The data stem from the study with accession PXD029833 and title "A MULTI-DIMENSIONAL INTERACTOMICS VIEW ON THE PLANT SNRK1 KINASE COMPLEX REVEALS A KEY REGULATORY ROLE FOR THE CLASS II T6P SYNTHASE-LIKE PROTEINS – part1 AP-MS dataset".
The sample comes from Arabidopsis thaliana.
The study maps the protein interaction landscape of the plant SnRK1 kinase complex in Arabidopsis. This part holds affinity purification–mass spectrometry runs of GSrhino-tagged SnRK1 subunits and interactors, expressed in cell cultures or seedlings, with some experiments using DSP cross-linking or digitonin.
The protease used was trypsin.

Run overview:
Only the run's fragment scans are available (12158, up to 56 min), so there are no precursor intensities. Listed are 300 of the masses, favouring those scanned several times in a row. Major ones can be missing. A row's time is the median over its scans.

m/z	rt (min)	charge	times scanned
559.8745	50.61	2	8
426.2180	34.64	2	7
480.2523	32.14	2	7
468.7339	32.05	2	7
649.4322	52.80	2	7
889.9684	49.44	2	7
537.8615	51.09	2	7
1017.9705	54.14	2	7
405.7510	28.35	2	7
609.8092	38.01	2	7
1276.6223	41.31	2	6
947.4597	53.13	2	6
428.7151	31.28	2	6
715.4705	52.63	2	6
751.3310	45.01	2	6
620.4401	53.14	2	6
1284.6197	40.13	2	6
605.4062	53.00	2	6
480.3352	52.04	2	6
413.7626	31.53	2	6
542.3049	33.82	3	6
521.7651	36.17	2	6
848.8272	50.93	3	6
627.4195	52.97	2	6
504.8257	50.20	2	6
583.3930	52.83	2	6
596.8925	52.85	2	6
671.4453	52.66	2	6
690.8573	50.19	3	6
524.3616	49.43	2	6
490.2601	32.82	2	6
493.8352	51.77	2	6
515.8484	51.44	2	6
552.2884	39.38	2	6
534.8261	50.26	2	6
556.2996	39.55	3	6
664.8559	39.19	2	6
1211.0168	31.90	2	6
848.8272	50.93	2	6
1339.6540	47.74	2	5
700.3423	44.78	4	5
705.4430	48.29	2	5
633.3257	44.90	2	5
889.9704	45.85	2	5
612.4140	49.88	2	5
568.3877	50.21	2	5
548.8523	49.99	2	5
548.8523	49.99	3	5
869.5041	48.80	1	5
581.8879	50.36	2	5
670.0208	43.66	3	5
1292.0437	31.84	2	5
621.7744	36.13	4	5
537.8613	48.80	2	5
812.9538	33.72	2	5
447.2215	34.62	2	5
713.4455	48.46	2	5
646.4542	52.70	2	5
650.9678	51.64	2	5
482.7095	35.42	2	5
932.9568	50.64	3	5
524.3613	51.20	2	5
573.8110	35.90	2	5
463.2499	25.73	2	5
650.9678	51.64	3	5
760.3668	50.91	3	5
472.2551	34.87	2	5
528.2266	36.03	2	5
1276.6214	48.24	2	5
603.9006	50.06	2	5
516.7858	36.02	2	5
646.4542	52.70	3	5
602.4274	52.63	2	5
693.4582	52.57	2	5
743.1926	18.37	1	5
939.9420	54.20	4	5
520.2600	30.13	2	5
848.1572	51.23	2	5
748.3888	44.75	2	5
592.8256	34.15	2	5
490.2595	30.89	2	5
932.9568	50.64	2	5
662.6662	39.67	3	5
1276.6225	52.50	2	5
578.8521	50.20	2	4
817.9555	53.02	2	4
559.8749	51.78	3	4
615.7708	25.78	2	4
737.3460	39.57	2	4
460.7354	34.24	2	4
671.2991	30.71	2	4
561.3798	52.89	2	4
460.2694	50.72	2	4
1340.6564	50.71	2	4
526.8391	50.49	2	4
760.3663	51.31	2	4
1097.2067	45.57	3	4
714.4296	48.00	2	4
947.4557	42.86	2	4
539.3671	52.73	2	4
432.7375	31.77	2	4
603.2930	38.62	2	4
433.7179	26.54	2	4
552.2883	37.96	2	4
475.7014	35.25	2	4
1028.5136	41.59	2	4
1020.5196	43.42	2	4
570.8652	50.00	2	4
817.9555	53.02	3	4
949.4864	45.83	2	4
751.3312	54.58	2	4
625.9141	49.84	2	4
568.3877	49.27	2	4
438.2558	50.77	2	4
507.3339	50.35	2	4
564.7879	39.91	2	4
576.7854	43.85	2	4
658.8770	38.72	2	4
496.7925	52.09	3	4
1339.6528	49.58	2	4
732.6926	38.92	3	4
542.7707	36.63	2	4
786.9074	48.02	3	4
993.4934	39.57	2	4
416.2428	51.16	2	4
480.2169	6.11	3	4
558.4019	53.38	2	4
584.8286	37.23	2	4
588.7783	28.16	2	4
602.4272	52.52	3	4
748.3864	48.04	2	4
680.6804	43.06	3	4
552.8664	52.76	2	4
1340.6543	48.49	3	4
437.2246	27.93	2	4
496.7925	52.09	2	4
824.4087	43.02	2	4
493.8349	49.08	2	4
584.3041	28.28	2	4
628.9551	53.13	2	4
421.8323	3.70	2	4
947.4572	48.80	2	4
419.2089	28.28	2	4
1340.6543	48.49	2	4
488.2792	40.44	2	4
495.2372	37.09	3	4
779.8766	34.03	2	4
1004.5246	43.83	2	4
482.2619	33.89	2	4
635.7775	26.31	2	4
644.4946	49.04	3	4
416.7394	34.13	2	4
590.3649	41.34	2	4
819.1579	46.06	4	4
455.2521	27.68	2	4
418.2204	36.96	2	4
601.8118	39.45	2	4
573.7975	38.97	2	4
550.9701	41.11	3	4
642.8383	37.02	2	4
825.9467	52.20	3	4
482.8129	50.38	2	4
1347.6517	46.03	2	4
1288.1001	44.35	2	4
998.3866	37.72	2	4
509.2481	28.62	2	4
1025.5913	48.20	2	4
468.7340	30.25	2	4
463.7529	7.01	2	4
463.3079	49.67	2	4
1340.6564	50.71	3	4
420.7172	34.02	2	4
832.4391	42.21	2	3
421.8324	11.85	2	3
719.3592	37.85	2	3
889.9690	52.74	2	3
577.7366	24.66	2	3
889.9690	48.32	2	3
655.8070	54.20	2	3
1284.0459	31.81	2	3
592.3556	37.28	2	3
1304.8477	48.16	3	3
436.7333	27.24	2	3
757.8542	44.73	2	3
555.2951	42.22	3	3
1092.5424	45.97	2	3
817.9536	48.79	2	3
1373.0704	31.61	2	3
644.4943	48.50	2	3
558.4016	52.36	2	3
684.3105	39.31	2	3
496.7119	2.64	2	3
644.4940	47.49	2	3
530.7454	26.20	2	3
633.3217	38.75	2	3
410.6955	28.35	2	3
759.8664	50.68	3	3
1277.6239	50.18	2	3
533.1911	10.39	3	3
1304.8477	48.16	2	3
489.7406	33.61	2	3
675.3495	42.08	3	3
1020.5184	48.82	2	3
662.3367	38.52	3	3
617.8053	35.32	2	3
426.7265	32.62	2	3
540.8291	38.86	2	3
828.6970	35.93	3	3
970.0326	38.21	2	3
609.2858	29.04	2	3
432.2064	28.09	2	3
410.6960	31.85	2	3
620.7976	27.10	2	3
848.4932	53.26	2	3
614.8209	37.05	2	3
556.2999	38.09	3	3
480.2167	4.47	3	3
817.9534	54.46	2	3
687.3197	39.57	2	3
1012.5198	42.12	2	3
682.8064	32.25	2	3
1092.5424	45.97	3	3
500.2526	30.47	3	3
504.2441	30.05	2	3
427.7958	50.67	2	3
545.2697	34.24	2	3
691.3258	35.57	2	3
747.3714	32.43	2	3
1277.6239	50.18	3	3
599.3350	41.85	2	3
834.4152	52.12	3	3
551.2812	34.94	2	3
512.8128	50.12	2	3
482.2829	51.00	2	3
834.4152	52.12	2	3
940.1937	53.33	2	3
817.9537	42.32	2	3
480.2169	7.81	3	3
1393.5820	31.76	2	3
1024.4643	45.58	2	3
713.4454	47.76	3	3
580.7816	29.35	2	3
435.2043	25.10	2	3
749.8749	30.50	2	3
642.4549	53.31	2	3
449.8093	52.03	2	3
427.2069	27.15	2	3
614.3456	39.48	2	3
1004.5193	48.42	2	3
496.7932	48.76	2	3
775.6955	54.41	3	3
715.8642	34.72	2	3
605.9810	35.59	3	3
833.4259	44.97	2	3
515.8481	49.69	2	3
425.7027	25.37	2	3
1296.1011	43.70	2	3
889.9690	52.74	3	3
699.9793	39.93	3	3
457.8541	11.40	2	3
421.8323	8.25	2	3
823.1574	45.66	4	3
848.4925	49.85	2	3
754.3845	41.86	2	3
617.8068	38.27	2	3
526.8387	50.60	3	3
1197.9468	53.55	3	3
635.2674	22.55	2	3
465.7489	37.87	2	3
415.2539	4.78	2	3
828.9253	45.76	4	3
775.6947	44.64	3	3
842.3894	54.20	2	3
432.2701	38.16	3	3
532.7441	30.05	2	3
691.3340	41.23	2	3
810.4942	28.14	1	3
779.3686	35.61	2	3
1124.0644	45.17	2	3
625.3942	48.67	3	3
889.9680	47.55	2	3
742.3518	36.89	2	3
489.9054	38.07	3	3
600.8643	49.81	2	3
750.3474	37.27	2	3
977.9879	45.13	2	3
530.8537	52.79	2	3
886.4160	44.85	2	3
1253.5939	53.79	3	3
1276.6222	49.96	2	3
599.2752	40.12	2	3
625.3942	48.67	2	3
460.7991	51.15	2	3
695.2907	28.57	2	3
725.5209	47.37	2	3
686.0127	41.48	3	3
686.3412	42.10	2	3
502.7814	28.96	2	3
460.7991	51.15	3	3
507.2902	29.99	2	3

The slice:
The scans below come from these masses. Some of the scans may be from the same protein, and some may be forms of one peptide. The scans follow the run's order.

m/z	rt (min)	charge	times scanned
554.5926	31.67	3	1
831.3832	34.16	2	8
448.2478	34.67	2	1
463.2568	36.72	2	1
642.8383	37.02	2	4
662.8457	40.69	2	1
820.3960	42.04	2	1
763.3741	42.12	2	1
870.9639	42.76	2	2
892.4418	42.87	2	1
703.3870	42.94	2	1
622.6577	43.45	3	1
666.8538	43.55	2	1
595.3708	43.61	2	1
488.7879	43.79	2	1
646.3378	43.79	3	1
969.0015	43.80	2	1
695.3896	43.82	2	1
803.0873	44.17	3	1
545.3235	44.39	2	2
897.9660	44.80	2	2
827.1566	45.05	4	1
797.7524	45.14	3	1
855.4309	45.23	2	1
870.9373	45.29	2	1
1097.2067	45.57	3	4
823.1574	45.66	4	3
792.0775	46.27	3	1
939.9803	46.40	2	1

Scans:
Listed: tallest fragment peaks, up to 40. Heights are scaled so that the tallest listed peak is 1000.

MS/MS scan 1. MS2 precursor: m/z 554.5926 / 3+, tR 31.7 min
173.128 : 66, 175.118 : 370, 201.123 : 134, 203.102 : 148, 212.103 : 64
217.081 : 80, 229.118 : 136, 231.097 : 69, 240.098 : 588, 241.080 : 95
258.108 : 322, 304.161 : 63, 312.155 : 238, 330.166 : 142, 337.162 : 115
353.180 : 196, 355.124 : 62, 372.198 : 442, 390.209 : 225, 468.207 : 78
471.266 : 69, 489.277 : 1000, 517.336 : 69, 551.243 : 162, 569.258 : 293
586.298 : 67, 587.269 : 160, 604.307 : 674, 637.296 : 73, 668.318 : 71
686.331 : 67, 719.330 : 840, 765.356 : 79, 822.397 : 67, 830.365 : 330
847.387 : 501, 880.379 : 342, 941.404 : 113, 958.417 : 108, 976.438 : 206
Putative peptide: EQIDTVEQDDVSQR 99%
Marked peaks: 173.128 (internal TV-CO); 175.118 (y1); 201.123 (internal TV); 217.081 (internal DT); 229.118 (internal ID); 240.098 (b2-H2O); 241.080 (b2-NH3); 258.108 (b2); 312.155 (internal IDT-H2O); 330.166 (internal IDT); 353.180 (b3-H2O); 372.198 (y3-H2O); 390.209 (y3); 468.207 (b4-H2O); 471.266 (y4-H2O); 489.277 (y4); 569.258 (b5-H2O); 586.298 (y5-H2O); 587.269 (b5); 604.307 (y5); 637.296 (y11-H2O++); 668.318 (b6-H2O); 686.331 (b6); 719.330 (y6); 830.365 (y7-NH3); 847.387 (y7); 958.417 (y8-H2O); 976.438 (y8)

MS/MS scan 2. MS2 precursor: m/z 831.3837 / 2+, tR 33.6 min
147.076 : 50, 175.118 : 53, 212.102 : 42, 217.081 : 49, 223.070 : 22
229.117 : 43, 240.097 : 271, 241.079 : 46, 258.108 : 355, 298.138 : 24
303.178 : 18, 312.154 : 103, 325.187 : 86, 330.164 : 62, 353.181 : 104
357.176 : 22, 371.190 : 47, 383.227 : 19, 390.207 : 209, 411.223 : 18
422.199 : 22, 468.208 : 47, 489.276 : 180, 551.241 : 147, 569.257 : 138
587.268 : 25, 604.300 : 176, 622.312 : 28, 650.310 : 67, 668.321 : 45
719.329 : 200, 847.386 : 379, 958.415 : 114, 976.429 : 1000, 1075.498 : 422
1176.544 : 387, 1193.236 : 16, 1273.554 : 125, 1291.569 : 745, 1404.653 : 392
The same neutral mass as scan 1, in a different charge state, but 2 min later. Shared peaks include scan 1's b5, y1, y3, y4, y5, y6, y7 and y8.
Putative peptide: EQIDTVEQDDVSQR 99%
Marked peaks: 175.118 (y1); 217.081 (internal DT); 229.117 (internal ID); 240.097 (b2-H2O); 241.079 (b2-NH3); 258.108 (b2); 303.178 (y2); 312.154 (internal IDT-H2O); 330.164 (internal IDT); 353.181 (b3-H2O); 357.176 (internal QID); 371.190 (b3); 390.207 (y3); 468.208 (b4-H2O); 489.276 (y4); 569.257 (b5-H2O); 587.268 (b5); 604.300 (y5); 668.321 (b6-H2O); 719.329 (y6); 847.386 (y7); 958.415 (y8-H2O); 976.429 (y8); 1075.498 (y9); 1176.544 (y10); 1273.554 (y11-H2O); 1291.569 (y11); 1404.653 (y12)

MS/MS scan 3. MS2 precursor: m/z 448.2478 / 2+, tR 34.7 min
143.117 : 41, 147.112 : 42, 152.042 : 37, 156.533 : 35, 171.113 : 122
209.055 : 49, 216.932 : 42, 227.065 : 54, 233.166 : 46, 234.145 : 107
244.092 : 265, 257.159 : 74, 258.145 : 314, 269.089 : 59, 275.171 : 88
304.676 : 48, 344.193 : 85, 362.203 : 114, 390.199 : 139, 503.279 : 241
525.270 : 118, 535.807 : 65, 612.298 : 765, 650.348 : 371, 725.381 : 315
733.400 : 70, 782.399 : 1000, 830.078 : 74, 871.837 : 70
Putative peptide: LGLSYQSK 99%
Marked peaks: 143.117 (a2); 147.112 (y1); 171.113 (b2); 234.145 (y2); 258.145 (internal GLS); 344.193 (y3-H2O); 362.203 (y3); 525.270 (y4); 612.298 (y5); 725.381 (y6); 782.399 (y7)

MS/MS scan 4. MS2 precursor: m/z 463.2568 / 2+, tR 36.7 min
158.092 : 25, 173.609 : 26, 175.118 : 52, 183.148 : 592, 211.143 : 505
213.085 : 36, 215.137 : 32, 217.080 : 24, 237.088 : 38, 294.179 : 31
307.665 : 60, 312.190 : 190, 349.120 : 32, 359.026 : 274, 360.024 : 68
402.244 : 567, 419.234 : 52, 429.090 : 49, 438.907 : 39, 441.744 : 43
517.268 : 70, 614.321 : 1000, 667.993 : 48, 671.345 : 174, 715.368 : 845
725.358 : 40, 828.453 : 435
Putative peptide: PLTPDLGGR 99%
Marked peaks: 158.092 (y1-NH3); 175.118 (y1); 183.148 (a2); 211.143 (b2); 213.085 (internal PD); 215.137 (internal LT); 294.179 (b3-H2O); 307.665 (y6++); 312.190 (b3); 402.244 (y4); 517.268 (y5); 614.321 (y6); 715.368 (y7); 828.453 (y8)

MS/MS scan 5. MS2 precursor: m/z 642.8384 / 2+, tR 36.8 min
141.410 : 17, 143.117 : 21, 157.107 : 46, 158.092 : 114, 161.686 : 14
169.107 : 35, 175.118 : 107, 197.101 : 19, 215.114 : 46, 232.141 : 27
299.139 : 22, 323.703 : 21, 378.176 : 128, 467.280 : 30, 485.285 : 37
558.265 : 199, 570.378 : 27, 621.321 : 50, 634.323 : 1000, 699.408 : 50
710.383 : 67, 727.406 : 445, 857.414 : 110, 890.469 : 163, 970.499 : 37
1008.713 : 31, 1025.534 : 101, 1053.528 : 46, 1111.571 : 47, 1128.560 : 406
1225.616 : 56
Putative peptide: RGTIGLEYYGR 99%
Marked peaks: 157.107 (y1-H2O); 158.092 (y1-NH3); 175.118 (y1); 197.101 (b2-NH3); 215.114 (y2-NH3); 232.141 (y2); 378.176 (y3-NH3); 467.280 (b5-H2O); 485.285 (b5); 558.265 (y4); 634.323 (precursor-NH3++); 699.408 (a7); 710.383 (b7-NH3); 727.406 (b7); 857.414 (y7); 890.469 (b8); 970.499 (y8); 1025.534 (a9); 1053.528 (b9); 1128.560 (y10)

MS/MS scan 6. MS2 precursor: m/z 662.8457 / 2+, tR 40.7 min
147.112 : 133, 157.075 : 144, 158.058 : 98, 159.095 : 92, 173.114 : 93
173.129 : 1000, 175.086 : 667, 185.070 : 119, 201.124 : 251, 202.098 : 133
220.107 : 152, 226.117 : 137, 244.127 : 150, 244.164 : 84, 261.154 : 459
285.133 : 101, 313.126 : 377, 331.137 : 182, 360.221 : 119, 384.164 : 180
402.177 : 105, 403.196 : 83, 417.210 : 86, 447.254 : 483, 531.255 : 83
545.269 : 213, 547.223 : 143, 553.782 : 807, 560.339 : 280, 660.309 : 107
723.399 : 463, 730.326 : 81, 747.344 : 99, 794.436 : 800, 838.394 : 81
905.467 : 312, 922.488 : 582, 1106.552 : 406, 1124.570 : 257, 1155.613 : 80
Putative peptide: SLW(+15.99)QAYLSVNK 90%
Marked peaks: 147.112 (y1); 173.129 (a2); 201.124 (b2); 244.127 (y2-NH3); 261.154 (y2); 331.137 (internal W(+15.99)Q); 360.221 (y3); 402.177 (internal W(+15.99)QA); 403.196 (b3); 447.254 (y4); 531.255 (b4); 553.782 (y9-H2O++); 560.339 (y5); 723.399 (y6); 747.344 (b6-H2O); 794.436 (y7); 905.467 (y8-NH3); 922.488 (y8); 1106.552 (y9-H2O); 1124.570 (y9)

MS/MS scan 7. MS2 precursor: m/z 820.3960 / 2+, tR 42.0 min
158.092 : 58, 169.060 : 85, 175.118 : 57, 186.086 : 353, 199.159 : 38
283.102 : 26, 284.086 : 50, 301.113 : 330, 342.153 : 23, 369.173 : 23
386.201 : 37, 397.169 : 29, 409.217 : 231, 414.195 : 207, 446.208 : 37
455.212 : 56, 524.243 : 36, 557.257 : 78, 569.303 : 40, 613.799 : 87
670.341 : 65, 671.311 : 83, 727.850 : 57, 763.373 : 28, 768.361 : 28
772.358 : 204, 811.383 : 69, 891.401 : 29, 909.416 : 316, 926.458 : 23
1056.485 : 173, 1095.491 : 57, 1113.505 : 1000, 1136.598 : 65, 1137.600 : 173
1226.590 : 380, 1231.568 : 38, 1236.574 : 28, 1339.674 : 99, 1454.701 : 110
Putative peptide: NADLIGFHTFDYAR 99%
Marked peaks: 158.092 (a2); 169.060 (b2-NH3); 175.118 (y1); 186.086 (b2); 283.102 (b3-H2O); 284.086 (b3-NH3); 301.113 (b3); 342.153 (internal GFH); 386.201 (a4); 397.169 (b4-NH3); 409.217 (y3); 414.195 (b4); 446.208 (y7-H2O++); 455.212 (y7++); 524.243 (y4); 557.257 (y9++); 613.799 (y10++); 670.341 (y11++); 671.311 (y5); 727.850 (y12++); 763.373 (y13++); 772.358 (y6); 811.383 (precursor-H2O++); 891.401 (y7-H2O); 909.416 (y7); 1056.485 (y8); 1095.491 (y9-H2O); 1113.505 (y9); 1226.590 (y10); 1231.568 (b11); 1339.674 (y11); 1454.701 (y12)

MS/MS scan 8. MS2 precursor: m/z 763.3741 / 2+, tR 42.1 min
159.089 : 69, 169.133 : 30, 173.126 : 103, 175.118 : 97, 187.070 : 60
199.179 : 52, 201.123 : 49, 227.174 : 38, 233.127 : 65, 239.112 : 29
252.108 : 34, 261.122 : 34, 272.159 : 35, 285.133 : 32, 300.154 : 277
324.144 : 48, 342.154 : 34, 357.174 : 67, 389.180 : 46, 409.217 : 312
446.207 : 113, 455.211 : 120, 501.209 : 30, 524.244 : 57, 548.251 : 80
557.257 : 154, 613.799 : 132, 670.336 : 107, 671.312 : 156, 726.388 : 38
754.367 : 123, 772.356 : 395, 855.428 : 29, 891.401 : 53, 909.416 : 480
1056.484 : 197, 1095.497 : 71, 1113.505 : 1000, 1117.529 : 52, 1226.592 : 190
Relative to scan 7, the neutral mass is about 114.04 Da lighter. Shared peaks include scan 7's y7, y7++, y8, y9, y9++, y10, y10++ and y11++. Moved by the same mass: that scan's b3 to 187.070 (b2 here), b4 to 300.154 (b3 here), b11 to 1117.529 (b10 here).
Putative peptide: ADLIGFHTFDYAR 99%
Marked peaks: 175.118 (y1); 187.070 (b2); 199.179 (internal LI-CO); 227.174 (internal LI); 239.112 (internal HT); 272.159 (a3); 285.133 (internal FH); 300.154 (b3); 342.154 (internal GFH); 409.217 (y3); 446.207 (y7-H2O++); 455.211 (y7++); 501.209 (internal HTFD); 524.244 (y4); 548.251 (y9-H2O++); 557.257 (y9++); 613.799 (y10++); 670.336 (y11++); 671.312 (y5); 754.367 (precursor-H2O++); 772.356 (y6); 855.428 (b8); 891.401 (y7-H2O); 909.416 (y7); 1056.484 (y8); 1095.497 (y9-H2O); 1113.505 (y9); 1117.529 (b10); 1226.592 (y10)

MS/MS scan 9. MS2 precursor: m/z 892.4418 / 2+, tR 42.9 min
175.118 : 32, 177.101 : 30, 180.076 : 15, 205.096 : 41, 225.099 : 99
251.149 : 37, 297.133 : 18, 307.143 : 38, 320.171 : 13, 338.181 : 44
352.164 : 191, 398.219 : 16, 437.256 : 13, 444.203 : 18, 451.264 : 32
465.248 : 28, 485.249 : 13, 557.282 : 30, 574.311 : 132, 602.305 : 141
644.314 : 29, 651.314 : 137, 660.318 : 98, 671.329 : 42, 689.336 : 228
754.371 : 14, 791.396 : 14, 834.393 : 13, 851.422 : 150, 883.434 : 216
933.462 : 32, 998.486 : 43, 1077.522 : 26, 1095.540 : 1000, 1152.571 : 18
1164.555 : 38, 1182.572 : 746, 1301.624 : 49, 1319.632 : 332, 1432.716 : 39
Putative peptide: GFFLHSPFPSSEIYR 99%
Marked peaks: 175.118 (y1); 177.101 (a2); 205.096 (b2); 225.099 (internal HS); 251.149 (internal LH); 320.171 (y2-H2O); 338.181 (y2); 352.164 (b3); 398.219 (internal FLH); 437.256 (a4); 451.264 (y3); 465.248 (b4); 485.249 (internal FLHS); 574.311 (a5); 602.305 (b5); 651.314 (y11-H2O++); 660.318 (y11++); 671.329 (b6-H2O); 689.336 (b6); 754.371 (y6); 834.393 (y7-NH3); 851.422 (y7); 883.434 (precursor-H2O++); 933.462 (b8); 998.486 (y8); 1077.522 (y9-H2O); 1095.540 (y9); 1164.555 (y10-H2O); 1182.572 (y10); 1301.624 (y11-H2O); 1319.632 (y11); 1432.716 (y12)

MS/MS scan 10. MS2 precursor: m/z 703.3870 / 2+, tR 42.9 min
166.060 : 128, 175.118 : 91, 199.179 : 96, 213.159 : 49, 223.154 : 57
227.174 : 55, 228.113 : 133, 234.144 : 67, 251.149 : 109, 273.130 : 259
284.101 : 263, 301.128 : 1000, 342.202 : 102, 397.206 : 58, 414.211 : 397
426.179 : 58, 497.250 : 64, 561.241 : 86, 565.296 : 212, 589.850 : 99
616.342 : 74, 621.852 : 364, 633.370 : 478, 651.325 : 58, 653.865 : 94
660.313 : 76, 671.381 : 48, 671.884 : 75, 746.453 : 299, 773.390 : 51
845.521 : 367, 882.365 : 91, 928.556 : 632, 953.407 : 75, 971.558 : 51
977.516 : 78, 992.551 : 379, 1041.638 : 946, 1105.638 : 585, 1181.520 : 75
Putative peptide: YHLM(+15.99)VLPTFLR 99%
Marked peaks: 175.118 (y1); 213.159 (internal VL); 223.154 (internal HL-CO); 251.149 (internal HL); 273.130 (a2); 301.128 (b2); 414.211 (b3); 497.250 (b4-CH4SO); 561.241 (b4); 589.850 (y10-CH4SO++); 616.342 (y5-NH3); 621.852 (y10++); 633.370 (y5); 660.313 (b5); 671.381 (precursor-CH4SO++); 671.884 (precursor-CH4SO++ 13C); 746.453 (y6); 845.521 (y7); 928.556 (y8-CH4SO); 992.551 (y8); 1041.638 (y9-CH4SO); 1105.638 (y9)

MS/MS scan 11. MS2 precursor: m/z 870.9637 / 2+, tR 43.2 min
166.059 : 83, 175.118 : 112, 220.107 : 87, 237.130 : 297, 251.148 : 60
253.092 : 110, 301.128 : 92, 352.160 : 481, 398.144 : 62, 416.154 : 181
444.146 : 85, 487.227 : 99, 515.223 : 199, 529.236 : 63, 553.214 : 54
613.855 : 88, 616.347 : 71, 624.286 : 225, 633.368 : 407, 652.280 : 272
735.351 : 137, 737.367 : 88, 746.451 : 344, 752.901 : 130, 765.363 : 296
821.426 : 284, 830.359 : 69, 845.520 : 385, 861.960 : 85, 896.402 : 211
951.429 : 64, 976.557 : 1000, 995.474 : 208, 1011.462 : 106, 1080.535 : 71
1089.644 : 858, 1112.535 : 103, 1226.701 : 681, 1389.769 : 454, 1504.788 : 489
Compared with scan 10, the neutral mass is about 335.15 Da heavier. Recurring here: scan 10's y1, y5, y6 and y7. Moved by the same mass: scan 10's b4 to 896.402 (b7 here), b5 to 995.474 (b8 here).
Putative peptide: VHDYHLMVLPTFLR 99%
Marked peaks: 175.118 (y1); 237.130 (b2); 251.148 (internal HL); 253.092 (internal HD); 301.128 (internal YH); 352.160 (b3); 416.154 (internal HDY); 487.227 (a4); 515.223 (b4); 529.236 (internal DYHL); 553.214 (internal HDYH); 613.855 (y10++); 616.347 (y5-NH3); 624.286 (a5); 633.368 (y5); 652.280 (b5); 737.367 (a6); 746.451 (y6); 752.901 (y12++); 765.363 (b6); 821.426 (y13++); 845.520 (y7); 861.960 (precursor-H2O++); 896.402 (b7); 976.557 (y8); 995.474 (b8); 1089.644 (y9); 1226.701 (y10); 1389.769 (y11); 1504.788 (y12)

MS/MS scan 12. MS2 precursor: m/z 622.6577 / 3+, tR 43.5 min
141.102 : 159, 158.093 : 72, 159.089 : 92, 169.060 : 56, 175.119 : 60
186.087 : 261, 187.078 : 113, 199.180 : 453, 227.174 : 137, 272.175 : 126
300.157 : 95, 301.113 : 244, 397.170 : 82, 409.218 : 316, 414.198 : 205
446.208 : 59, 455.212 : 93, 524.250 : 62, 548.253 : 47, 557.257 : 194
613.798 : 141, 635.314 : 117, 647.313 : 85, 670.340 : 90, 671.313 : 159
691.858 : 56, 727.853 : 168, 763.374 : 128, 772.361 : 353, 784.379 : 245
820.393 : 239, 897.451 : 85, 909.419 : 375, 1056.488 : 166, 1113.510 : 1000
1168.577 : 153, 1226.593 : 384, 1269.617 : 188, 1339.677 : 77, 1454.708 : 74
Relative to scan 7, the neutral mass is about 226.17 Da heavier. The peaks in common include scan 7's y9++, y10, y10++, y11, y11++, y12, y12++ and y13++.
Putative peptide: LLNADLIGFHTFDYAR 99%
Marked peaks: 158.093 (y1-NH3); 175.119 (y1); 186.087 (internal NA); 199.180 (a2); 227.174 (b2); 300.157 (internal ADL); 301.113 (internal NAD); 409.218 (y3); 414.198 (internal LNAD); 446.208 (y7-H2O++); 455.212 (y7++); 524.250 (y4); 548.253 (y9-H2O++); 557.257 (y9++); 613.798 (y10++); 670.340 (y11++); 671.313 (y5); 727.853 (y12++); 763.374 (y13++); 772.361 (y6); 820.393 (y14++); 909.419 (y7); 1056.488 (y8); 1113.510 (y9); 1226.593 (y10); 1339.677 (y11); 1454.708 (y12)

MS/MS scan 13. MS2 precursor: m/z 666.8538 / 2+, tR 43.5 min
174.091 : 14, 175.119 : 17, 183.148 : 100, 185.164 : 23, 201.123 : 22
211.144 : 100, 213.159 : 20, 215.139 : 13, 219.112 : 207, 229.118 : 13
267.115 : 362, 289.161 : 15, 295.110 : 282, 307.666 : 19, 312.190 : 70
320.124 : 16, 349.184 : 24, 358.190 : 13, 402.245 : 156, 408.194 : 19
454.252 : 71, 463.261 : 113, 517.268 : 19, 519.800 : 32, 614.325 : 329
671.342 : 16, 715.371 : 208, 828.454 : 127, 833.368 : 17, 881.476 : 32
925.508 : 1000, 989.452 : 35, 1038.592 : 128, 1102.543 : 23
Against scan 4, the neutral mass is about 407.19 Da heavier. Recurring here: that scan's y1, y4, y5, y6, y6++, y7 and y8.
Putative peptide: YMLPLTPDLGGR 99%
Marked peaks: 175.119 (y1); 183.148 (internal LP-CO); 201.123 (internal DL-CO); 211.144 (internal LP); 215.139 (internal LT); 229.118 (internal DL); 267.115 (a2); 289.161 (y3); 295.110 (b2); 307.666 (y6++); 312.190 (internal PLT); 349.184 (y7-H2O++); 358.190 (y7++); 402.245 (y4); 408.194 (b3); 454.252 (y9-H2O++); 463.261 (y9++); 517.268 (y5); 519.800 (y10++); 614.325 (y6); 715.371 (y7); 828.454 (y8); 925.508 (y9); 1038.592 (y10)

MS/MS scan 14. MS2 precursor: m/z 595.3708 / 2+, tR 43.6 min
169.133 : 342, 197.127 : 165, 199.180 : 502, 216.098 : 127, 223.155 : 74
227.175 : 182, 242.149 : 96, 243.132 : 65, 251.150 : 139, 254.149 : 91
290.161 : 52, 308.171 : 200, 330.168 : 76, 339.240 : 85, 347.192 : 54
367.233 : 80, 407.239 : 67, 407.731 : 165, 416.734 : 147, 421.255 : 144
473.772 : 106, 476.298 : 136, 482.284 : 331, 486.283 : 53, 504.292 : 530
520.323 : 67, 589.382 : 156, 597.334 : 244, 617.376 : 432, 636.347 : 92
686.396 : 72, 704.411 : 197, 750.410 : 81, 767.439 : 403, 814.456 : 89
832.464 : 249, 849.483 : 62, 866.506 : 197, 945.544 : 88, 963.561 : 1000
Putative peptide: ILPVGIHISQL 99%
Marked peaks: 169.133 (internal PV-CO); 197.127 (internal PV); 199.180 (a2); 216.098 (internal SQ); 223.155 (internal IH-CO); 227.175 (b2); 242.149 (y2-H2O); 243.132 (y2-NH3); 251.150 (internal IH); 254.149 (internal PVG); 308.171 (internal GIH); 330.168 (y3-NH3); 347.192 (y3); 367.233 (internal LPVG); 407.239 (internal VGIH); 421.255 (internal GIHI); 473.772 (y9-NH3++); 482.284 (y9++); 504.292 (internal PVGIH); 597.334 (y5); 617.376 (internal PVGIHI); 750.410 (y7-NH3); 767.439 (y7); 849.483 (y8-NH3); 866.506 (y8); 945.544 (y9-H2O); 963.561 (y9)

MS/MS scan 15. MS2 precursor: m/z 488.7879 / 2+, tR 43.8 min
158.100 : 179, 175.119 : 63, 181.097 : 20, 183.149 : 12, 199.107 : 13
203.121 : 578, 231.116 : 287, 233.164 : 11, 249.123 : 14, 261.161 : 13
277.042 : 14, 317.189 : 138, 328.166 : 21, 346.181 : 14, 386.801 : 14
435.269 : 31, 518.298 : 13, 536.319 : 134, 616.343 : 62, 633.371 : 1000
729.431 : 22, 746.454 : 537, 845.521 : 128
Against scan 11, the neutral mass is about 764.35 Da lighter. The peaks in common include that scan's y1, y5, y6 and y7. Shifted by that mass: scan 11's b8 to 231.116 (b2 here).
Putative peptide: MVLPTFLR 99%
Marked peaks: 175.119 (y1); 181.097 (internal PT-H2O); 199.107 (internal PT); 203.121 (a2); 231.116 (b2); 233.164 (internal FL-CO); 249.123 (internal TF); 261.161 (internal FL); 317.189 (y5++); 435.269 (y3); 536.319 (y4); 616.343 (y5-NH3); 633.371 (y5); 729.431 (y6-NH3); 746.454 (y6); 845.521 (y7)

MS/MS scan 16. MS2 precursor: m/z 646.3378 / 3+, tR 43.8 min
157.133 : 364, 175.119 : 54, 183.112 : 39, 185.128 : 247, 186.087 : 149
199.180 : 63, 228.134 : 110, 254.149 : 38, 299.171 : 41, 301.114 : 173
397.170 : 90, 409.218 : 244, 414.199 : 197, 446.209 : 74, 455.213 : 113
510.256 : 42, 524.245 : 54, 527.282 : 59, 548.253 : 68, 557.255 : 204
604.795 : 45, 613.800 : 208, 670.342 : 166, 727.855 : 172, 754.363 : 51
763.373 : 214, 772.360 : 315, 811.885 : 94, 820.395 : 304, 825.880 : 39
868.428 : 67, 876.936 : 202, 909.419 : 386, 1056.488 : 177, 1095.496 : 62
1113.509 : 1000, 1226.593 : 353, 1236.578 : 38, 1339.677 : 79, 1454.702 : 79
Relative to scan 12, this peptide measures about 71.04 Da heavier. Recurring here: scan 12's y10, y10++, y11, y11++, y12, y12++, y13++ and y14++.
Putative peptide: ALLNADLIGFHTFDYAR 99%
Marked peaks: 157.133 (a2); 175.119 (y1); 185.128 (b2); 186.087 (internal NA); 228.134 (internal LN); 299.171 (internal LNA); 301.114 (internal NAD); 409.218 (y3); 414.199 (internal LNAD); 446.209 (y7-H2O++); 455.213 (y7++); 524.245 (y4); 548.253 (y9-H2O++); 557.255 (y9++); 604.795 (y10-H2O++); 613.800 (y10++); 670.342 (y11++); 727.855 (y12++); 763.373 (y13++); 772.360 (y6); 811.885 (y14-NH3++); 820.395 (y14++); 868.428 (y15-NH3++); 876.936 (y15++); 909.419 (y7); 1056.488 (y8); 1095.496 (y9-H2O); 1113.509 (y9); 1226.593 (y10); 1339.677 (y11); 1454.702 (y12)

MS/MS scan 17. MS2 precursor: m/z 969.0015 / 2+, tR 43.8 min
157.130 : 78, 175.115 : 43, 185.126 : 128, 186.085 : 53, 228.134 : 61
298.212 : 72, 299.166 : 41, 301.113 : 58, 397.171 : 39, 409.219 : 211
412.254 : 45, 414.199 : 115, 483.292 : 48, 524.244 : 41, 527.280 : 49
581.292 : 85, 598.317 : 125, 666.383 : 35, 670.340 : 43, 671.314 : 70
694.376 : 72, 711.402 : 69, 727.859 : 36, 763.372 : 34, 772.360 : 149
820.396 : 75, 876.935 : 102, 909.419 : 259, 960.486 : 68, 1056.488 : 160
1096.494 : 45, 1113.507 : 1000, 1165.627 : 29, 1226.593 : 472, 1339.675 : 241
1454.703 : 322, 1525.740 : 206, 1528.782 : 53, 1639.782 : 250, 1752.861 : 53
Same neutral mass as scan 16, in a different charge state and at about the same time. The peaks in common include that scan's y10, y11, y11++, y12, y12++, y13++, y14++ and y15++.
Putative peptide: ALLNADLIGFHTFDYAR 99%
Marked peaks: 185.126 (b2); 186.085 (internal NA); 228.134 (internal LN); 298.212 (b3); 301.113 (internal NAD); 409.219 (y3); 412.254 (b4); 414.199 (internal LNAD); 483.292 (b5); 524.244 (y4); 581.292 (b6-NH3); 598.317 (b6); 670.340 (y11++); 671.314 (y5); 694.376 (b7-NH3); 711.402 (b7); 727.859 (y12++); 763.372 (y13++); 772.360 (y6); 820.396 (y14++); 876.935 (y15++); 909.419 (y7); 960.486 (precursor-NH3++); 1056.488 (y8); 1113.507 (y9); 1165.627 (b11); 1226.593 (y10); 1339.675 (y11); 1454.703 (y12); 1525.740 (y13); 1528.782 (b14); 1639.782 (y14); 1752.861 (y15)

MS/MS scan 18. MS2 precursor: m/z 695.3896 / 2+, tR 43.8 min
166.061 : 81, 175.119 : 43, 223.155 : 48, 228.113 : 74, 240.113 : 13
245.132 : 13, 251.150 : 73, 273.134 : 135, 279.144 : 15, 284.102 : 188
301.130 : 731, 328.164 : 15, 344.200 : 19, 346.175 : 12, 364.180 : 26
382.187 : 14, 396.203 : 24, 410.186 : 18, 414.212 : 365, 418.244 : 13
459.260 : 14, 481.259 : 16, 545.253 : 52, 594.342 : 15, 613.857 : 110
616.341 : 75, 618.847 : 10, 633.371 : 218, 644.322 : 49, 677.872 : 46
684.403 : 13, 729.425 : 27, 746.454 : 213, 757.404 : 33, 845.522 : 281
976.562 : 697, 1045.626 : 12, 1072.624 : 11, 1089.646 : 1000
Against scan 10, this peptide measures about 15.99 Da lighter. Recurring here: scan 10's b2, b3, y1, y5, y6 and y7. Shifted by that mass, divided by the ion's charge: scan 10's b4 to 545.253, b5 to 644.322, y8 to 976.562, y9 to 1089.646, y10++ to 613.857.
Putative peptide: YHLMVLPTFLR 99%
Marked peaks: 175.119 (y1); 223.155 (internal HL-CO); 245.132 (internal LM); 251.150 (internal HL); 273.134 (a2); 301.130 (b2); 328.164 (internal PTF-H2O); 344.200 (internal LMV); 346.175 (internal PTF); 382.187 (internal HLM); 396.203 (b3-H2O); 414.212 (b3); 418.244 (y3-NH3); 459.260 (internal LPTF); 481.259 (internal HLMV); 545.253 (b4); 613.857 (y10++); 616.341 (y5-NH3); 633.371 (y5); 644.322 (b5); 729.425 (y6-NH3); 746.454 (y6); 757.404 (b6); 845.522 (y7); 976.562 (y8); 1072.624 (y9-NH3); 1089.646 (y9)

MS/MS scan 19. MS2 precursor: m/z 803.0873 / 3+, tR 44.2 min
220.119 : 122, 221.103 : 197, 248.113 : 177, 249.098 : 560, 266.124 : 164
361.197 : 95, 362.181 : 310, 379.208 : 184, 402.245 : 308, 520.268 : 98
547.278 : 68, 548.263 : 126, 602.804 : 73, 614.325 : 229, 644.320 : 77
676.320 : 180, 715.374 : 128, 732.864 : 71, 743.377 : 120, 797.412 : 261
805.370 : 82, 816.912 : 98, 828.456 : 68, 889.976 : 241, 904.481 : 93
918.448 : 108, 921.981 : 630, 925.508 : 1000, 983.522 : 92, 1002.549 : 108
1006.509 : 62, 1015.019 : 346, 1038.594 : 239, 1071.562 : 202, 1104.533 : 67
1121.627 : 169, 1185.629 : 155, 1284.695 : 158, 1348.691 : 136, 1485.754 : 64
Against scan 13, the neutral mass is about 1074.55 Da heavier. Recurring here: scan 13's y4, y6, y7, y8, y9 and y10.
Putative peptide: QHLWPLFHYM(+15.99)LPLTPDLGGR 99%
Marked peaks: 248.113 (b2-H2O); 249.098 (b2-NH3); 266.124 (b2); 361.197 (b3-H2O); 362.181 (b3-NH3); 379.208 (b3); 402.245 (y4); 547.278 (b4-H2O); 548.263 (b4-NH3); 602.804 (b9-H2O++); 614.325 (y6); 676.320 (b10-H2O++); 715.374 (y7); 732.864 (b11-H2O++); 743.377 (y13++); 797.412 (precursor-NH3+++); 805.370 (internal PLFHYM(+15.99)); 816.912 (y14++); 828.456 (y8); 889.976 (y16-CH4SO++); 904.481 (b7-H2O); 921.981 (y16++); 925.508 (y9); 1006.509 (y17-NH3++); 1015.019 (y17++); 1038.594 (y10); 1071.562 (y18++); 1121.627 (y11-CH4SO); 1185.629 (y11); 1284.695 (y12-CH4SO); 1348.691 (y12); 1485.754 (y13)

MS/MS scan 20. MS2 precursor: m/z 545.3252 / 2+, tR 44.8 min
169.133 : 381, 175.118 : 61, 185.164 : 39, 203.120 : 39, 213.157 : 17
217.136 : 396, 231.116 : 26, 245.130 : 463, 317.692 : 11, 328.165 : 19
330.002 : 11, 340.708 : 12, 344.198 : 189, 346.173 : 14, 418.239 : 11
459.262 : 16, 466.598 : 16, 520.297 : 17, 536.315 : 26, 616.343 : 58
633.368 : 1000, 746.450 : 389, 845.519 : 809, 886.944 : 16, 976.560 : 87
Against scan 15, this peptide measures about 113.07 Da heavier. Recurring here: scan 15's y1, y4, y5, y6 and y7. Moved by the same mass: scan 15's b2 to 344.198 (b3 here).
Putative peptide: LMVLPTFLR 99%
Marked peaks: 175.118 (y1); 185.164 (internal VL-CO); 203.120 (internal MV-CO); 213.157 (internal VL); 217.136 (a2); 231.116 (internal MV); 245.130 (b2); 328.165 (internal PTF-H2O); 344.198 (b3); 346.173 (internal PTF); 418.239 (y3-NH3); 536.315 (y4); 616.343 (y5-NH3); 633.368 (y5); 746.450 (y6); 845.519 (y7); 976.560 (y8)

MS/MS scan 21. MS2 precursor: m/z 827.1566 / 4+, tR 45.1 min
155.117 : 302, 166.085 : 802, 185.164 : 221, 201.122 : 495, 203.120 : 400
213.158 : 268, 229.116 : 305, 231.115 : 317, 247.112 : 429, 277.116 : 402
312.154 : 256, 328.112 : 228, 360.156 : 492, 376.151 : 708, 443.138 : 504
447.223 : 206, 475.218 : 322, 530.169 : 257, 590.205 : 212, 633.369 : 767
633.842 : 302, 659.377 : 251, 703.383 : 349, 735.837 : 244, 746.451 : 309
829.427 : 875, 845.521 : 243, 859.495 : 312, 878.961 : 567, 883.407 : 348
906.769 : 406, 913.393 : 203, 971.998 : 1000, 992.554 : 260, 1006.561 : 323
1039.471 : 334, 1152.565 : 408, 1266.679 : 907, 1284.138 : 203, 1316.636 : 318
Relative to scan 10, the neutral mass is about 1899.84 Da heavier. Recurring here: scan 10's y5, y6, y7 and y8.
Putative peptide: VM(+15.99)EVISPDDDFVWVHDYHLM(+15.99)VLPTFLR 99%
Marked peaks: 185.164 (internal VI-CO); 201.122 (internal IS); 213.158 (internal VI); 229.116 (internal EV); 247.112 (b2); 312.154 (b3-CH4SO); 328.112 (internal PDD); 376.151 (b3); 443.138 (internal PDDD); 447.223 (a4); 475.218 (b4); 590.205 (internal PDDDF); 633.369 (y5); 703.383 (y11++); 746.451 (y6); 829.427 (y13++); 845.521 (y7); 878.961 (y14++); 906.769 (y22+++); 971.998 (y15++); 992.554 (y8)

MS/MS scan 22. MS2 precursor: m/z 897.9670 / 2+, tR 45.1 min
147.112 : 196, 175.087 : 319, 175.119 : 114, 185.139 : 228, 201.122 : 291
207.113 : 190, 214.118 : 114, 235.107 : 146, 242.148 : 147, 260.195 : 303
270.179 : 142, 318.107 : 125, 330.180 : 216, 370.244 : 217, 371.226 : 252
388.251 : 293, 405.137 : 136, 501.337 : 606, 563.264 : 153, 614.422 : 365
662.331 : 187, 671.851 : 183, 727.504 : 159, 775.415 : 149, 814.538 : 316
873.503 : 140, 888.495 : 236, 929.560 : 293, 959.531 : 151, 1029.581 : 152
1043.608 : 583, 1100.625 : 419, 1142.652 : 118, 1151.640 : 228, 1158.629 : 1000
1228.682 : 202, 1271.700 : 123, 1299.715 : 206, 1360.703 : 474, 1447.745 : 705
Putative peptide: LSFSW(+15.99)DNDSLLLQLK 90%
Marked peaks: 147.112 (y1); 201.122 (b2); 207.113 (internal SF-CO); 235.107 (internal SF); 242.148 (internal LQ); 260.195 (y2); 318.107 (internal W(+15.99)D); 330.180 (b3-H2O); 370.244 (y3-H2O); 371.226 (y3-NH3); 388.251 (y3); 405.137 (internal SW(+15.99)D); 501.337 (y4); 614.422 (y5); 671.851 (y11-H2O++); 727.504 (y6); 814.538 (y7); 929.560 (y8); 1043.608 (y9); 1158.629 (y10); 1360.703 (y11); 1447.745 (y12)

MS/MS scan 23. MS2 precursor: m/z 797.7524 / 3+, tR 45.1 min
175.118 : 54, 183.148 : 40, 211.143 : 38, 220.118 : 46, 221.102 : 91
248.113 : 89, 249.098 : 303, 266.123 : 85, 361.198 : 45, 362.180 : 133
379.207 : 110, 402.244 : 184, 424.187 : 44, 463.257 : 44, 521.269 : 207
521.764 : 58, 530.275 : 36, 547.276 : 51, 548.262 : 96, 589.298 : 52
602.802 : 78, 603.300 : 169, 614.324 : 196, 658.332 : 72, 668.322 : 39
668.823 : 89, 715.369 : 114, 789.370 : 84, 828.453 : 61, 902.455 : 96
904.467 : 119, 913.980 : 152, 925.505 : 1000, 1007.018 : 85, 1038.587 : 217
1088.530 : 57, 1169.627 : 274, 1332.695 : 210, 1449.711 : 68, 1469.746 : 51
Against scan 19, the neutral mass is about 16.00 Da lighter. The peaks in common include that scan's b2, b3, y4, y6, y7, y8, y9 and y10. Moved by the same mass, divided by the ion's charge: scan 19's y11 to 1169.627, y12 to 1332.695, y13 to 1469.746, y16++ to 913.980, y17++ to 1007.018.
Putative peptide: QHLWPLFHYMLPLTPDLGGR 99%
Marked peaks: 175.118 (y1); 183.148 (internal PL-CO); 211.143 (internal PL); 248.113 (b2-H2O); 249.098 (b2-NH3); 266.123 (b2); 361.198 (b3-H2O); 362.180 (b3-NH3); 379.207 (b3); 402.244 (y4); 463.257 (y9++); 521.269 (b8-H2O++); 521.764 (b8-NH3++); 530.275 (b8++); 547.276 (b4-H2O); 548.262 (b4-NH3); 602.802 (b9-H2O++); 603.300 (b9-NH3++); 614.324 (y6); 658.332 (y12-NH3++); 668.322 (b10-H2O++); 715.369 (y7); 789.370 (internal PLFHYM); 828.453 (y8); 913.980 (y16++); 925.505 (y9); 1007.018 (y17++); 1038.587 (y10); 1169.627 (y11); 1332.695 (y12); 1449.711 (b11-NH3); 1469.746 (y13)

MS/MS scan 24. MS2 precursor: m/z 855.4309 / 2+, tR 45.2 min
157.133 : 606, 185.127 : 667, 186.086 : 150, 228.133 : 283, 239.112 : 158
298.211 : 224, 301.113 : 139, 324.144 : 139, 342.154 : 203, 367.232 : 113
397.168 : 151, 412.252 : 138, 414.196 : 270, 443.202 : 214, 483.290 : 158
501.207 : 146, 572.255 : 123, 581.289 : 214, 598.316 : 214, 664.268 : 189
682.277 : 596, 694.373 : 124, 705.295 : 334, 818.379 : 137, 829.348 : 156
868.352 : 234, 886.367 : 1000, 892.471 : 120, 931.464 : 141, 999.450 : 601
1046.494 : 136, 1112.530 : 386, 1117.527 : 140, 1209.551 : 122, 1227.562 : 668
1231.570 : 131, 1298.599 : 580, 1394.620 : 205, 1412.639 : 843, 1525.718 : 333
Against scan 17, this peptide measures about 227.14 Da lighter. Recurring here: scan 17's b2, b3, b4, b5 and b6. Moved by the same mass: scan 17's y7 to 682.277 (y5 here), y8 to 829.348 (y6 here), y9 to 886.367 (y7 here), y10 to 999.450 (y8 here), y11 to 1112.530 (y9 here).
Putative peptide: ALLNADLIGFHTFDY 99%
Marked peaks: 157.133 (a2); 185.127 (b2); 186.086 (internal NA); 228.133 (internal LN); 239.112 (internal HT); 298.211 (b3); 301.113 (internal NAD); 342.154 (internal GFH); 412.252 (b4); 414.196 (internal LNAD); 443.202 (internal GFHT); 483.290 (b5); 501.207 (internal HTFD); 581.289 (b6-NH3); 598.316 (b6); 664.268 (y5-H2O); 682.277 (y5); 694.373 (b7-NH3); 829.348 (y6); 868.352 (y7-H2O); 886.367 (y7); 999.450 (y8); 1112.530 (y9); 1209.551 (y10-H2O); 1227.562 (y10); 1298.599 (y11); 1394.620 (y12-H2O); 1412.639 (y12); 1525.718 (y13)

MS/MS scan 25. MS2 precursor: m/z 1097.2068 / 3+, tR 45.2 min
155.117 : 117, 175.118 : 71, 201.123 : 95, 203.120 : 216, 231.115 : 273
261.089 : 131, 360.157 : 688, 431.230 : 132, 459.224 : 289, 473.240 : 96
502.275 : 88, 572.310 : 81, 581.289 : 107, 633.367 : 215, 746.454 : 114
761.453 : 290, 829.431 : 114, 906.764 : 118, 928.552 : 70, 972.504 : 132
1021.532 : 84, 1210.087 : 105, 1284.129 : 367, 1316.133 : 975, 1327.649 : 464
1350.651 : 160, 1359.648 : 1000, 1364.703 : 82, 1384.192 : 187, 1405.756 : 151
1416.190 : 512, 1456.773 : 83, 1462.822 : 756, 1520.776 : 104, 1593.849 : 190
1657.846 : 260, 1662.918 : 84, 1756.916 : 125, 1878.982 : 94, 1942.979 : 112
Relative to scan 21, the neutral mass is about 16.00 Da lighter. The peaks in common include scan 21's y5, y6 and y13++. Moved by the same mass: that scan's b2 to 231.115, b3 to 360.157, b4 to 459.224.
Putative peptide: VMEVISPDDDFVWVHDYHLM(+15.99)VLPTFLR 99%
Marked peaks: 175.118 (y1); 201.123 (internal IS); 203.120 (a2); 231.115 (b2); 261.089 (internal ME); 360.157 (b3); 431.230 (a4); 459.224 (b4); 473.240 (internal MEVI); 572.310 (b5); 633.367 (y5); 746.454 (y6); 829.431 (y13++); 928.552 (y8-CH4SO); 1021.532 (y16++); 1210.087 (y19++); 1284.129 (y21-CH4SO++); 1316.133 (y21++); 1327.649 (y22-CH4SO++); 1350.651 (y22-H2O++); 1359.648 (y22++); 1384.192 (y23-CH4SO++); 1405.756 (y11); 1416.190 (y23++); 1520.776 (y12); 1593.849 (y13-CH4SO); 1657.846 (y13); 1756.916 (y14); 1878.982 (y15-CH4SO); 1942.979 (y15)

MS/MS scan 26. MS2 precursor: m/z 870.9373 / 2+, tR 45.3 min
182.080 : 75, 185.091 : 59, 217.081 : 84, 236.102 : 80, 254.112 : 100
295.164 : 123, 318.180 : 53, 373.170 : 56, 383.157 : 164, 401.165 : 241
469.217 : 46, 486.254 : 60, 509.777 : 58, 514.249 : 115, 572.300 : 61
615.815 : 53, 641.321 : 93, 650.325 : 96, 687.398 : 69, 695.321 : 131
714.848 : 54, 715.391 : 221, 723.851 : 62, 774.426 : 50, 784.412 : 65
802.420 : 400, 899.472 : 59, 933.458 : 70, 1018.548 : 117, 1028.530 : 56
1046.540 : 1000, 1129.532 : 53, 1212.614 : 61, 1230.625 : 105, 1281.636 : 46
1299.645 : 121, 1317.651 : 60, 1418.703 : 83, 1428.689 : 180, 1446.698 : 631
Putative peptide: LGFFLHSPFPSSEIY 99%
Marked peaks: 182.080 (y1); 185.091 (internal SP); 217.081 (internal SE); 295.164 (y2); 318.180 (b3); 401.165 (internal PSSE); 469.217 (internal HSPF); 514.249 (internal PSSEI); 572.300 (b10++); 615.815 (b11++); 650.325 (b12-H2O++); 687.398 (a6); 695.321 (y6); 714.848 (b13-H2O++); 715.391 (b6); 723.851 (b13++); 774.426 (a7); 784.412 (b7-H2O); 802.420 (b7); 899.472 (b8); 1018.548 (a9); 1028.530 (b9-H2O); 1046.540 (b9); 1212.614 (b11-H2O); 1230.625 (b11); 1299.645 (b12-H2O); 1317.651 (b12); 1418.703 (a13); 1428.689 (b13-H2O); 1446.698 (b13)

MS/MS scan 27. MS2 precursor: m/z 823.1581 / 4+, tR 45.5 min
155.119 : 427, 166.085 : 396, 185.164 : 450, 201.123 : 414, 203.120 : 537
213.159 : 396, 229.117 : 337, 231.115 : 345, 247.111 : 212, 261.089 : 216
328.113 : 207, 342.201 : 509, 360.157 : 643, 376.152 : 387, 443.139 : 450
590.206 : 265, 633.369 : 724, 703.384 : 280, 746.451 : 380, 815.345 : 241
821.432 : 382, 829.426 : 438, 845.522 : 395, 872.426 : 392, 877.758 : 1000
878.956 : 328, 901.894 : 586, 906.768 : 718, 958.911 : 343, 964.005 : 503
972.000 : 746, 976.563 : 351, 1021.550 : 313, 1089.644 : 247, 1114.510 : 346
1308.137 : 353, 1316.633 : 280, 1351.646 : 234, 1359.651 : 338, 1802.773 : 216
Relative to scan 21, this peptide measures about 15.99 Da lighter. Recurring here: scan 21's b2, b3, y5, y6 and y7. Shifted by that mass, divided by the ion's charge: that scan's y8 to 976.563, y13++ to 821.432, y15++ to 964.005.
Putative peptide: VM(+15.99)EVISPDDDFVWVHDYHLMVLPTFLR 50%; or VMEVISPDDDFVWVHDYH(+15.99)LMVLPTFLR 20%; or VMEVISPDDDFVWVHDYHLM(+15.99)VLPTFLR 15%
Localization is not certain.
Marked peaks (first sequence): 247.111 (b2); 328.113 (internal PDD); 342.201 (internal EVI); 376.152 (b3); 443.139 (internal PDDD); 590.206 (internal PDDDF); 633.369 (y5); 746.451 (y6); 821.432 (y13++); 845.522 (y7); 872.426 (y21+++); 964.005 (y15++); 976.563 (y8); 1089.644 (y9); 1308.137 (y21++); 1351.646 (y22++)

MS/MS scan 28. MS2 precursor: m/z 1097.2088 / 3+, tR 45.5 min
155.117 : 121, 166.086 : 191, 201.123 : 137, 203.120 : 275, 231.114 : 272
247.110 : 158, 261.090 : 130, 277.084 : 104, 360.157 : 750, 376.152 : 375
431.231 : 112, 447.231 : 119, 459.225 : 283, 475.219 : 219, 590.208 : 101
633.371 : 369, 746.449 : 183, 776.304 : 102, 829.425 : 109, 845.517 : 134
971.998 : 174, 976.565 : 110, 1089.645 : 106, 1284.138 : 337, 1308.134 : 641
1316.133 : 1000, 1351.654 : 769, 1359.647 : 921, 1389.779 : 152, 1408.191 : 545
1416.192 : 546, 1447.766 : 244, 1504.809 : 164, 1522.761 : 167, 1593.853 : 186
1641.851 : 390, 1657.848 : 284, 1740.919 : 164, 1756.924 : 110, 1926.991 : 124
Compared with scan 21, the neutral mass is about 15.99 Da lighter. Recurring here: scan 21's b2, b3, b4, y5, y6 and y7. Moved by the same mass: that scan's y8 to 976.565.
Putative peptide: VM(+15.99)EVISPDDDFVWVHDYHLMVLPTFLR 95%
Marked peaks: 201.123 (internal IS); 203.120 (internal MV-CO); 231.114 (internal MV); 247.110 (b2); 277.084 (internal M(+15.99)E); 376.152 (b3); 475.219 (b4); 590.208 (internal PDDDF); 633.371 (y5); 746.449 (y6); 845.517 (y7); 976.565 (y8); 1089.645 (y9); 1308.134 (y21++); 1351.654 (y22++); 1389.779 (y11); 1408.191 (y23++); 1504.809 (y12); 1641.851 (y13); 1740.919 (y14); 1926.991 (y15)

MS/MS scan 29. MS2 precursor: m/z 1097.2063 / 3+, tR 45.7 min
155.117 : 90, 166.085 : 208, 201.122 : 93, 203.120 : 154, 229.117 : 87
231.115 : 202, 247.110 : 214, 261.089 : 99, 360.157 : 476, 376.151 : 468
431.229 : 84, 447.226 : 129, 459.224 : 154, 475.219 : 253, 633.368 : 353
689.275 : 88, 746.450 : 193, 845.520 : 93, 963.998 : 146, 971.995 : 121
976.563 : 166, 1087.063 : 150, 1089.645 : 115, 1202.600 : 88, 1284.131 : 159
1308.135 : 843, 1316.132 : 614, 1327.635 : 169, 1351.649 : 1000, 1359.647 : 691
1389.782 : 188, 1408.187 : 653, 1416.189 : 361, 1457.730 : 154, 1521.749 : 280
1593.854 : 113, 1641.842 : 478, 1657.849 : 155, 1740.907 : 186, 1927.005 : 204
The same precursor as scan 28 and at about the same time. Recurring here: that scan's y9, y11, y13, y14, y15, y21++, y22++ and y23++.
Putative peptide: VM(+15.99)EVISPDDDFVWVHDYHLMVLPTFLR 99%
Marked peaks: 201.122 (internal IS); 203.120 (internal MV-CO); 229.117 (internal EV); 231.115 (internal MV); 247.110 (b2); 376.151 (b3); 447.226 (a4); 475.219 (b4); 633.368 (y5); 689.275 (internal PDDDFV); 746.450 (y6); 845.520 (y7); 963.998 (y15++); 976.563 (y8); 1087.063 (y17++); 1089.645 (y9); 1308.135 (y21++); 1351.649 (y22++); 1389.782 (y11); 1408.187 (y23++); 1457.730 (y24++); 1641.842 (y13); 1740.907 (y14); 1927.005 (y15)

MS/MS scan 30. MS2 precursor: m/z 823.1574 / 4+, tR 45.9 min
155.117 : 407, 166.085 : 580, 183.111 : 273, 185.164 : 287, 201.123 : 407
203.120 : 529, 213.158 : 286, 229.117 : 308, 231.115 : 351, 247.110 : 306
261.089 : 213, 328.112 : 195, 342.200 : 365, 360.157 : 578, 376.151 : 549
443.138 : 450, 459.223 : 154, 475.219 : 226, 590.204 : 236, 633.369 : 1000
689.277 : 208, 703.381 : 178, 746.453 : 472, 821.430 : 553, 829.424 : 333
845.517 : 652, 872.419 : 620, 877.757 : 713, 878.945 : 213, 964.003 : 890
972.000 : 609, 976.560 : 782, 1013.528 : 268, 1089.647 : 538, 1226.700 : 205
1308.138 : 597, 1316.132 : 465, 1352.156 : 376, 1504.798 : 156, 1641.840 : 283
The same neutral mass as scan 29, in a different charge state and at about the same time. The peaks in common include that scan's y5, y6, y7, y8, y9, y13, y15++ and y21++.
Putative peptide: VM(+15.99)EVISPDDDFVWVHDYHLMVLPTFLR 98%
Marked peaks: 183.111 (b2-CH4SO); 185.164 (internal VI-CO); 201.123 (internal IS); 203.120 (internal MV-CO); 213.158 (internal VI); 229.117 (internal EV); 231.115 (internal MV); 247.110 (b2); 328.112 (internal PDD); 342.200 (internal EVI); 376.151 (b3); 443.138 (internal PDDD); 475.219 (b4); 590.204 (internal PDDDF); 633.369 (y5); 689.277 (internal PDDDFV); 746.453 (y6); 821.430 (y13++); 845.517 (y7); 872.419 (y21+++); 964.003 (y15++); 976.560 (y8); 1013.528 (y16++); 1089.647 (y9); 1226.700 (y10); 1308.138 (y21++); 1504.798 (y12); 1641.840 (y13)

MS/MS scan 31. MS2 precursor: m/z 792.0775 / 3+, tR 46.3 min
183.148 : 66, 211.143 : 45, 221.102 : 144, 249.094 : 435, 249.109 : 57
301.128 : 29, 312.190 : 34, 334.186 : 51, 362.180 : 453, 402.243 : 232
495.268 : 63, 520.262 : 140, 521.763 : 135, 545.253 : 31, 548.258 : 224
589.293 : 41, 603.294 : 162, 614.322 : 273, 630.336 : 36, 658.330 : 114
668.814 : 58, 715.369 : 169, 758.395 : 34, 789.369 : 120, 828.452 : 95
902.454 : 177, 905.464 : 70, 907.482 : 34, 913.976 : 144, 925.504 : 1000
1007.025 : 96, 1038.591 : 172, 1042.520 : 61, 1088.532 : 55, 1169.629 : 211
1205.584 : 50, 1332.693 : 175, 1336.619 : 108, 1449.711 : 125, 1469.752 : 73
Against scan 23, this peptide measures about 17.02 Da lighter. The peaks in common include scan 23's y8, y9, y10, y11, y12, y13, y16++ and y17++. Shifted by that mass, divided by the ion's charge: that scan's b2 to 249.094, b3 to 362.180, b8++ to 521.763.
Putative peptide: (-17.03)-QHLWPLFHYMLPLTPDLGGR 99%
Marked peaks: 183.148 (internal PL-CO); 211.143 (internal PL); 221.102 (a2); 249.094 (b2); 301.128 (internal HY); 312.190 (internal PLT); 334.186 (a3); 362.180 (b3); 402.243 (y4); 495.268 (internal PLFH); 520.262 (a4); 521.763 (b8++); 545.253 (internal HYML); 548.258 (b4); 603.294 (b9++); 614.322 (y6); 658.330 (y12-NH3++); 668.814 (b10++); 715.369 (y7); 758.395 (b6); 789.369 (internal PLFHYM); 828.452 (y8); 905.464 (b7); 913.976 (y16++); 925.504 (y9); 1007.025 (y17++); 1038.591 (y10); 1042.520 (b8); 1169.629 (y11); 1205.584 (b9); 1332.693 (y12); 1336.619 (b10); 1449.711 (b11); 1469.752 (y13)

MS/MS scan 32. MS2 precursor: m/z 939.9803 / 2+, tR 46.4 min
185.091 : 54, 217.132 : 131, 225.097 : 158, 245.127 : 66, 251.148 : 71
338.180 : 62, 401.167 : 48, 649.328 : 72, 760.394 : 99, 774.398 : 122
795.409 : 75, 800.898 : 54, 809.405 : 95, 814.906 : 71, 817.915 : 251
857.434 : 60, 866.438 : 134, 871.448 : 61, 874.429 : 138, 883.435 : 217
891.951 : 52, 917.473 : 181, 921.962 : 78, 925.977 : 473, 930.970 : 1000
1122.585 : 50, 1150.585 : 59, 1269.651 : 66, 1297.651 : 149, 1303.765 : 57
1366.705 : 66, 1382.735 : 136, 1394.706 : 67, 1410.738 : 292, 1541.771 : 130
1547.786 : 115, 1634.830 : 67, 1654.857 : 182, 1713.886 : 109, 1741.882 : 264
Putative peptide: not identified

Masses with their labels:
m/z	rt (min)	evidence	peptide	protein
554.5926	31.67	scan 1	EQIDTVEQDDVSQR	TPS5
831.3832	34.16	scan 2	EQIDTVEQDDVSQR	TPS5
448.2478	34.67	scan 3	LGLSYQSK	TPS5
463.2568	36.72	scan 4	PLTPDLGGR	TPS5
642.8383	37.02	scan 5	RGTIGLEYYGR	TPS5
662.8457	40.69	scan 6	SLW(+15.99)QAYLSVNK	TPS5
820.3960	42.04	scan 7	NADLIGFHTFDYAR	TPS5
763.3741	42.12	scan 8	ADLIGFHTFDYAR	TPS5
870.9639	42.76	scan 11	VHDYHLMVLPTFLR	TPS5
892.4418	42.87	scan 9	GFFLHSPFPSSEIYR	TPS5 (or a close relative)
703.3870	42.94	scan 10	YHLM(+15.99)VLPTFLR	TPS5 (or a close relative)
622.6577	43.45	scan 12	LLNADLIGFHTFDYAR	TPS5
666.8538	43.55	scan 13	YMLPLTPDLGGR	TPS5
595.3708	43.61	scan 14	ILPVGIHISQL	TPS5
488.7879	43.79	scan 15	MVLPTFLR	TPS5 (or a close relative)
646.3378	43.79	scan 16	ALLNADLIGFHTFDYAR	TPS5
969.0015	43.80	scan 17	ALLNADLIGFHTFDYAR	TPS5
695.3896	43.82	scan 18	YHLMVLPTFLR	TPS5 (or a close relative)
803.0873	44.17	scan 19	QHLWPLFHYM(+15.99)LPLTPDLGGR	TPS5
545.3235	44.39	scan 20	LMVLPTFLR	TPS5 (or a close relative)
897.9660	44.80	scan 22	LSFSW(+15.99)DNDSLLLQLK	TPS5
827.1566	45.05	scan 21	VM(+15.99)EVISPDDDFVWVHDYHLM(+15.99)VLPTFLR	TPS5
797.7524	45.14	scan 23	QHLWPLFHYMLPLTPDLGGR	TPS5
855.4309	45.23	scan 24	ALLNADLIGFHTFDY	TPS5
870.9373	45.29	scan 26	LGFFLHSPFPSSEIY	TPS5 (or a close relative)
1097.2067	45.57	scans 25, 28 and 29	VM(+15.99)EVISPDDDFVWVHDYHLMVLPTFLR	TPS5
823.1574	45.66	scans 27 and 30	VM(+15.99)EVISPDDDFVWVHDYHLMVLPTFLR	TPS5
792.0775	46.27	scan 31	(-17.03)-QHLWPLFHYMLPLTPDLGGR	TPS5
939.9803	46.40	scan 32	no label	-

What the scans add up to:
- Scans 1, 2, 3, 4, 5, 6, 7, 8, 9, 10, 11, 12, 13, 14, 15, 16, 17, 18, 19, 20, 21, 22, 23, 24, 25, 26, 27, 28, 29, 30 and 31: 21 peptides of Alpha,alpha-trehalose-phosphate synthase [UDP-forming] 5 (TPS5, O23617). These scans cover residues 81-95, 112-125, 152-171, 175-185, 191-217, 225-240, 251-267, 277-295 and 301-311 of its 862 residues. 5 of the peptides could also come from a close relative.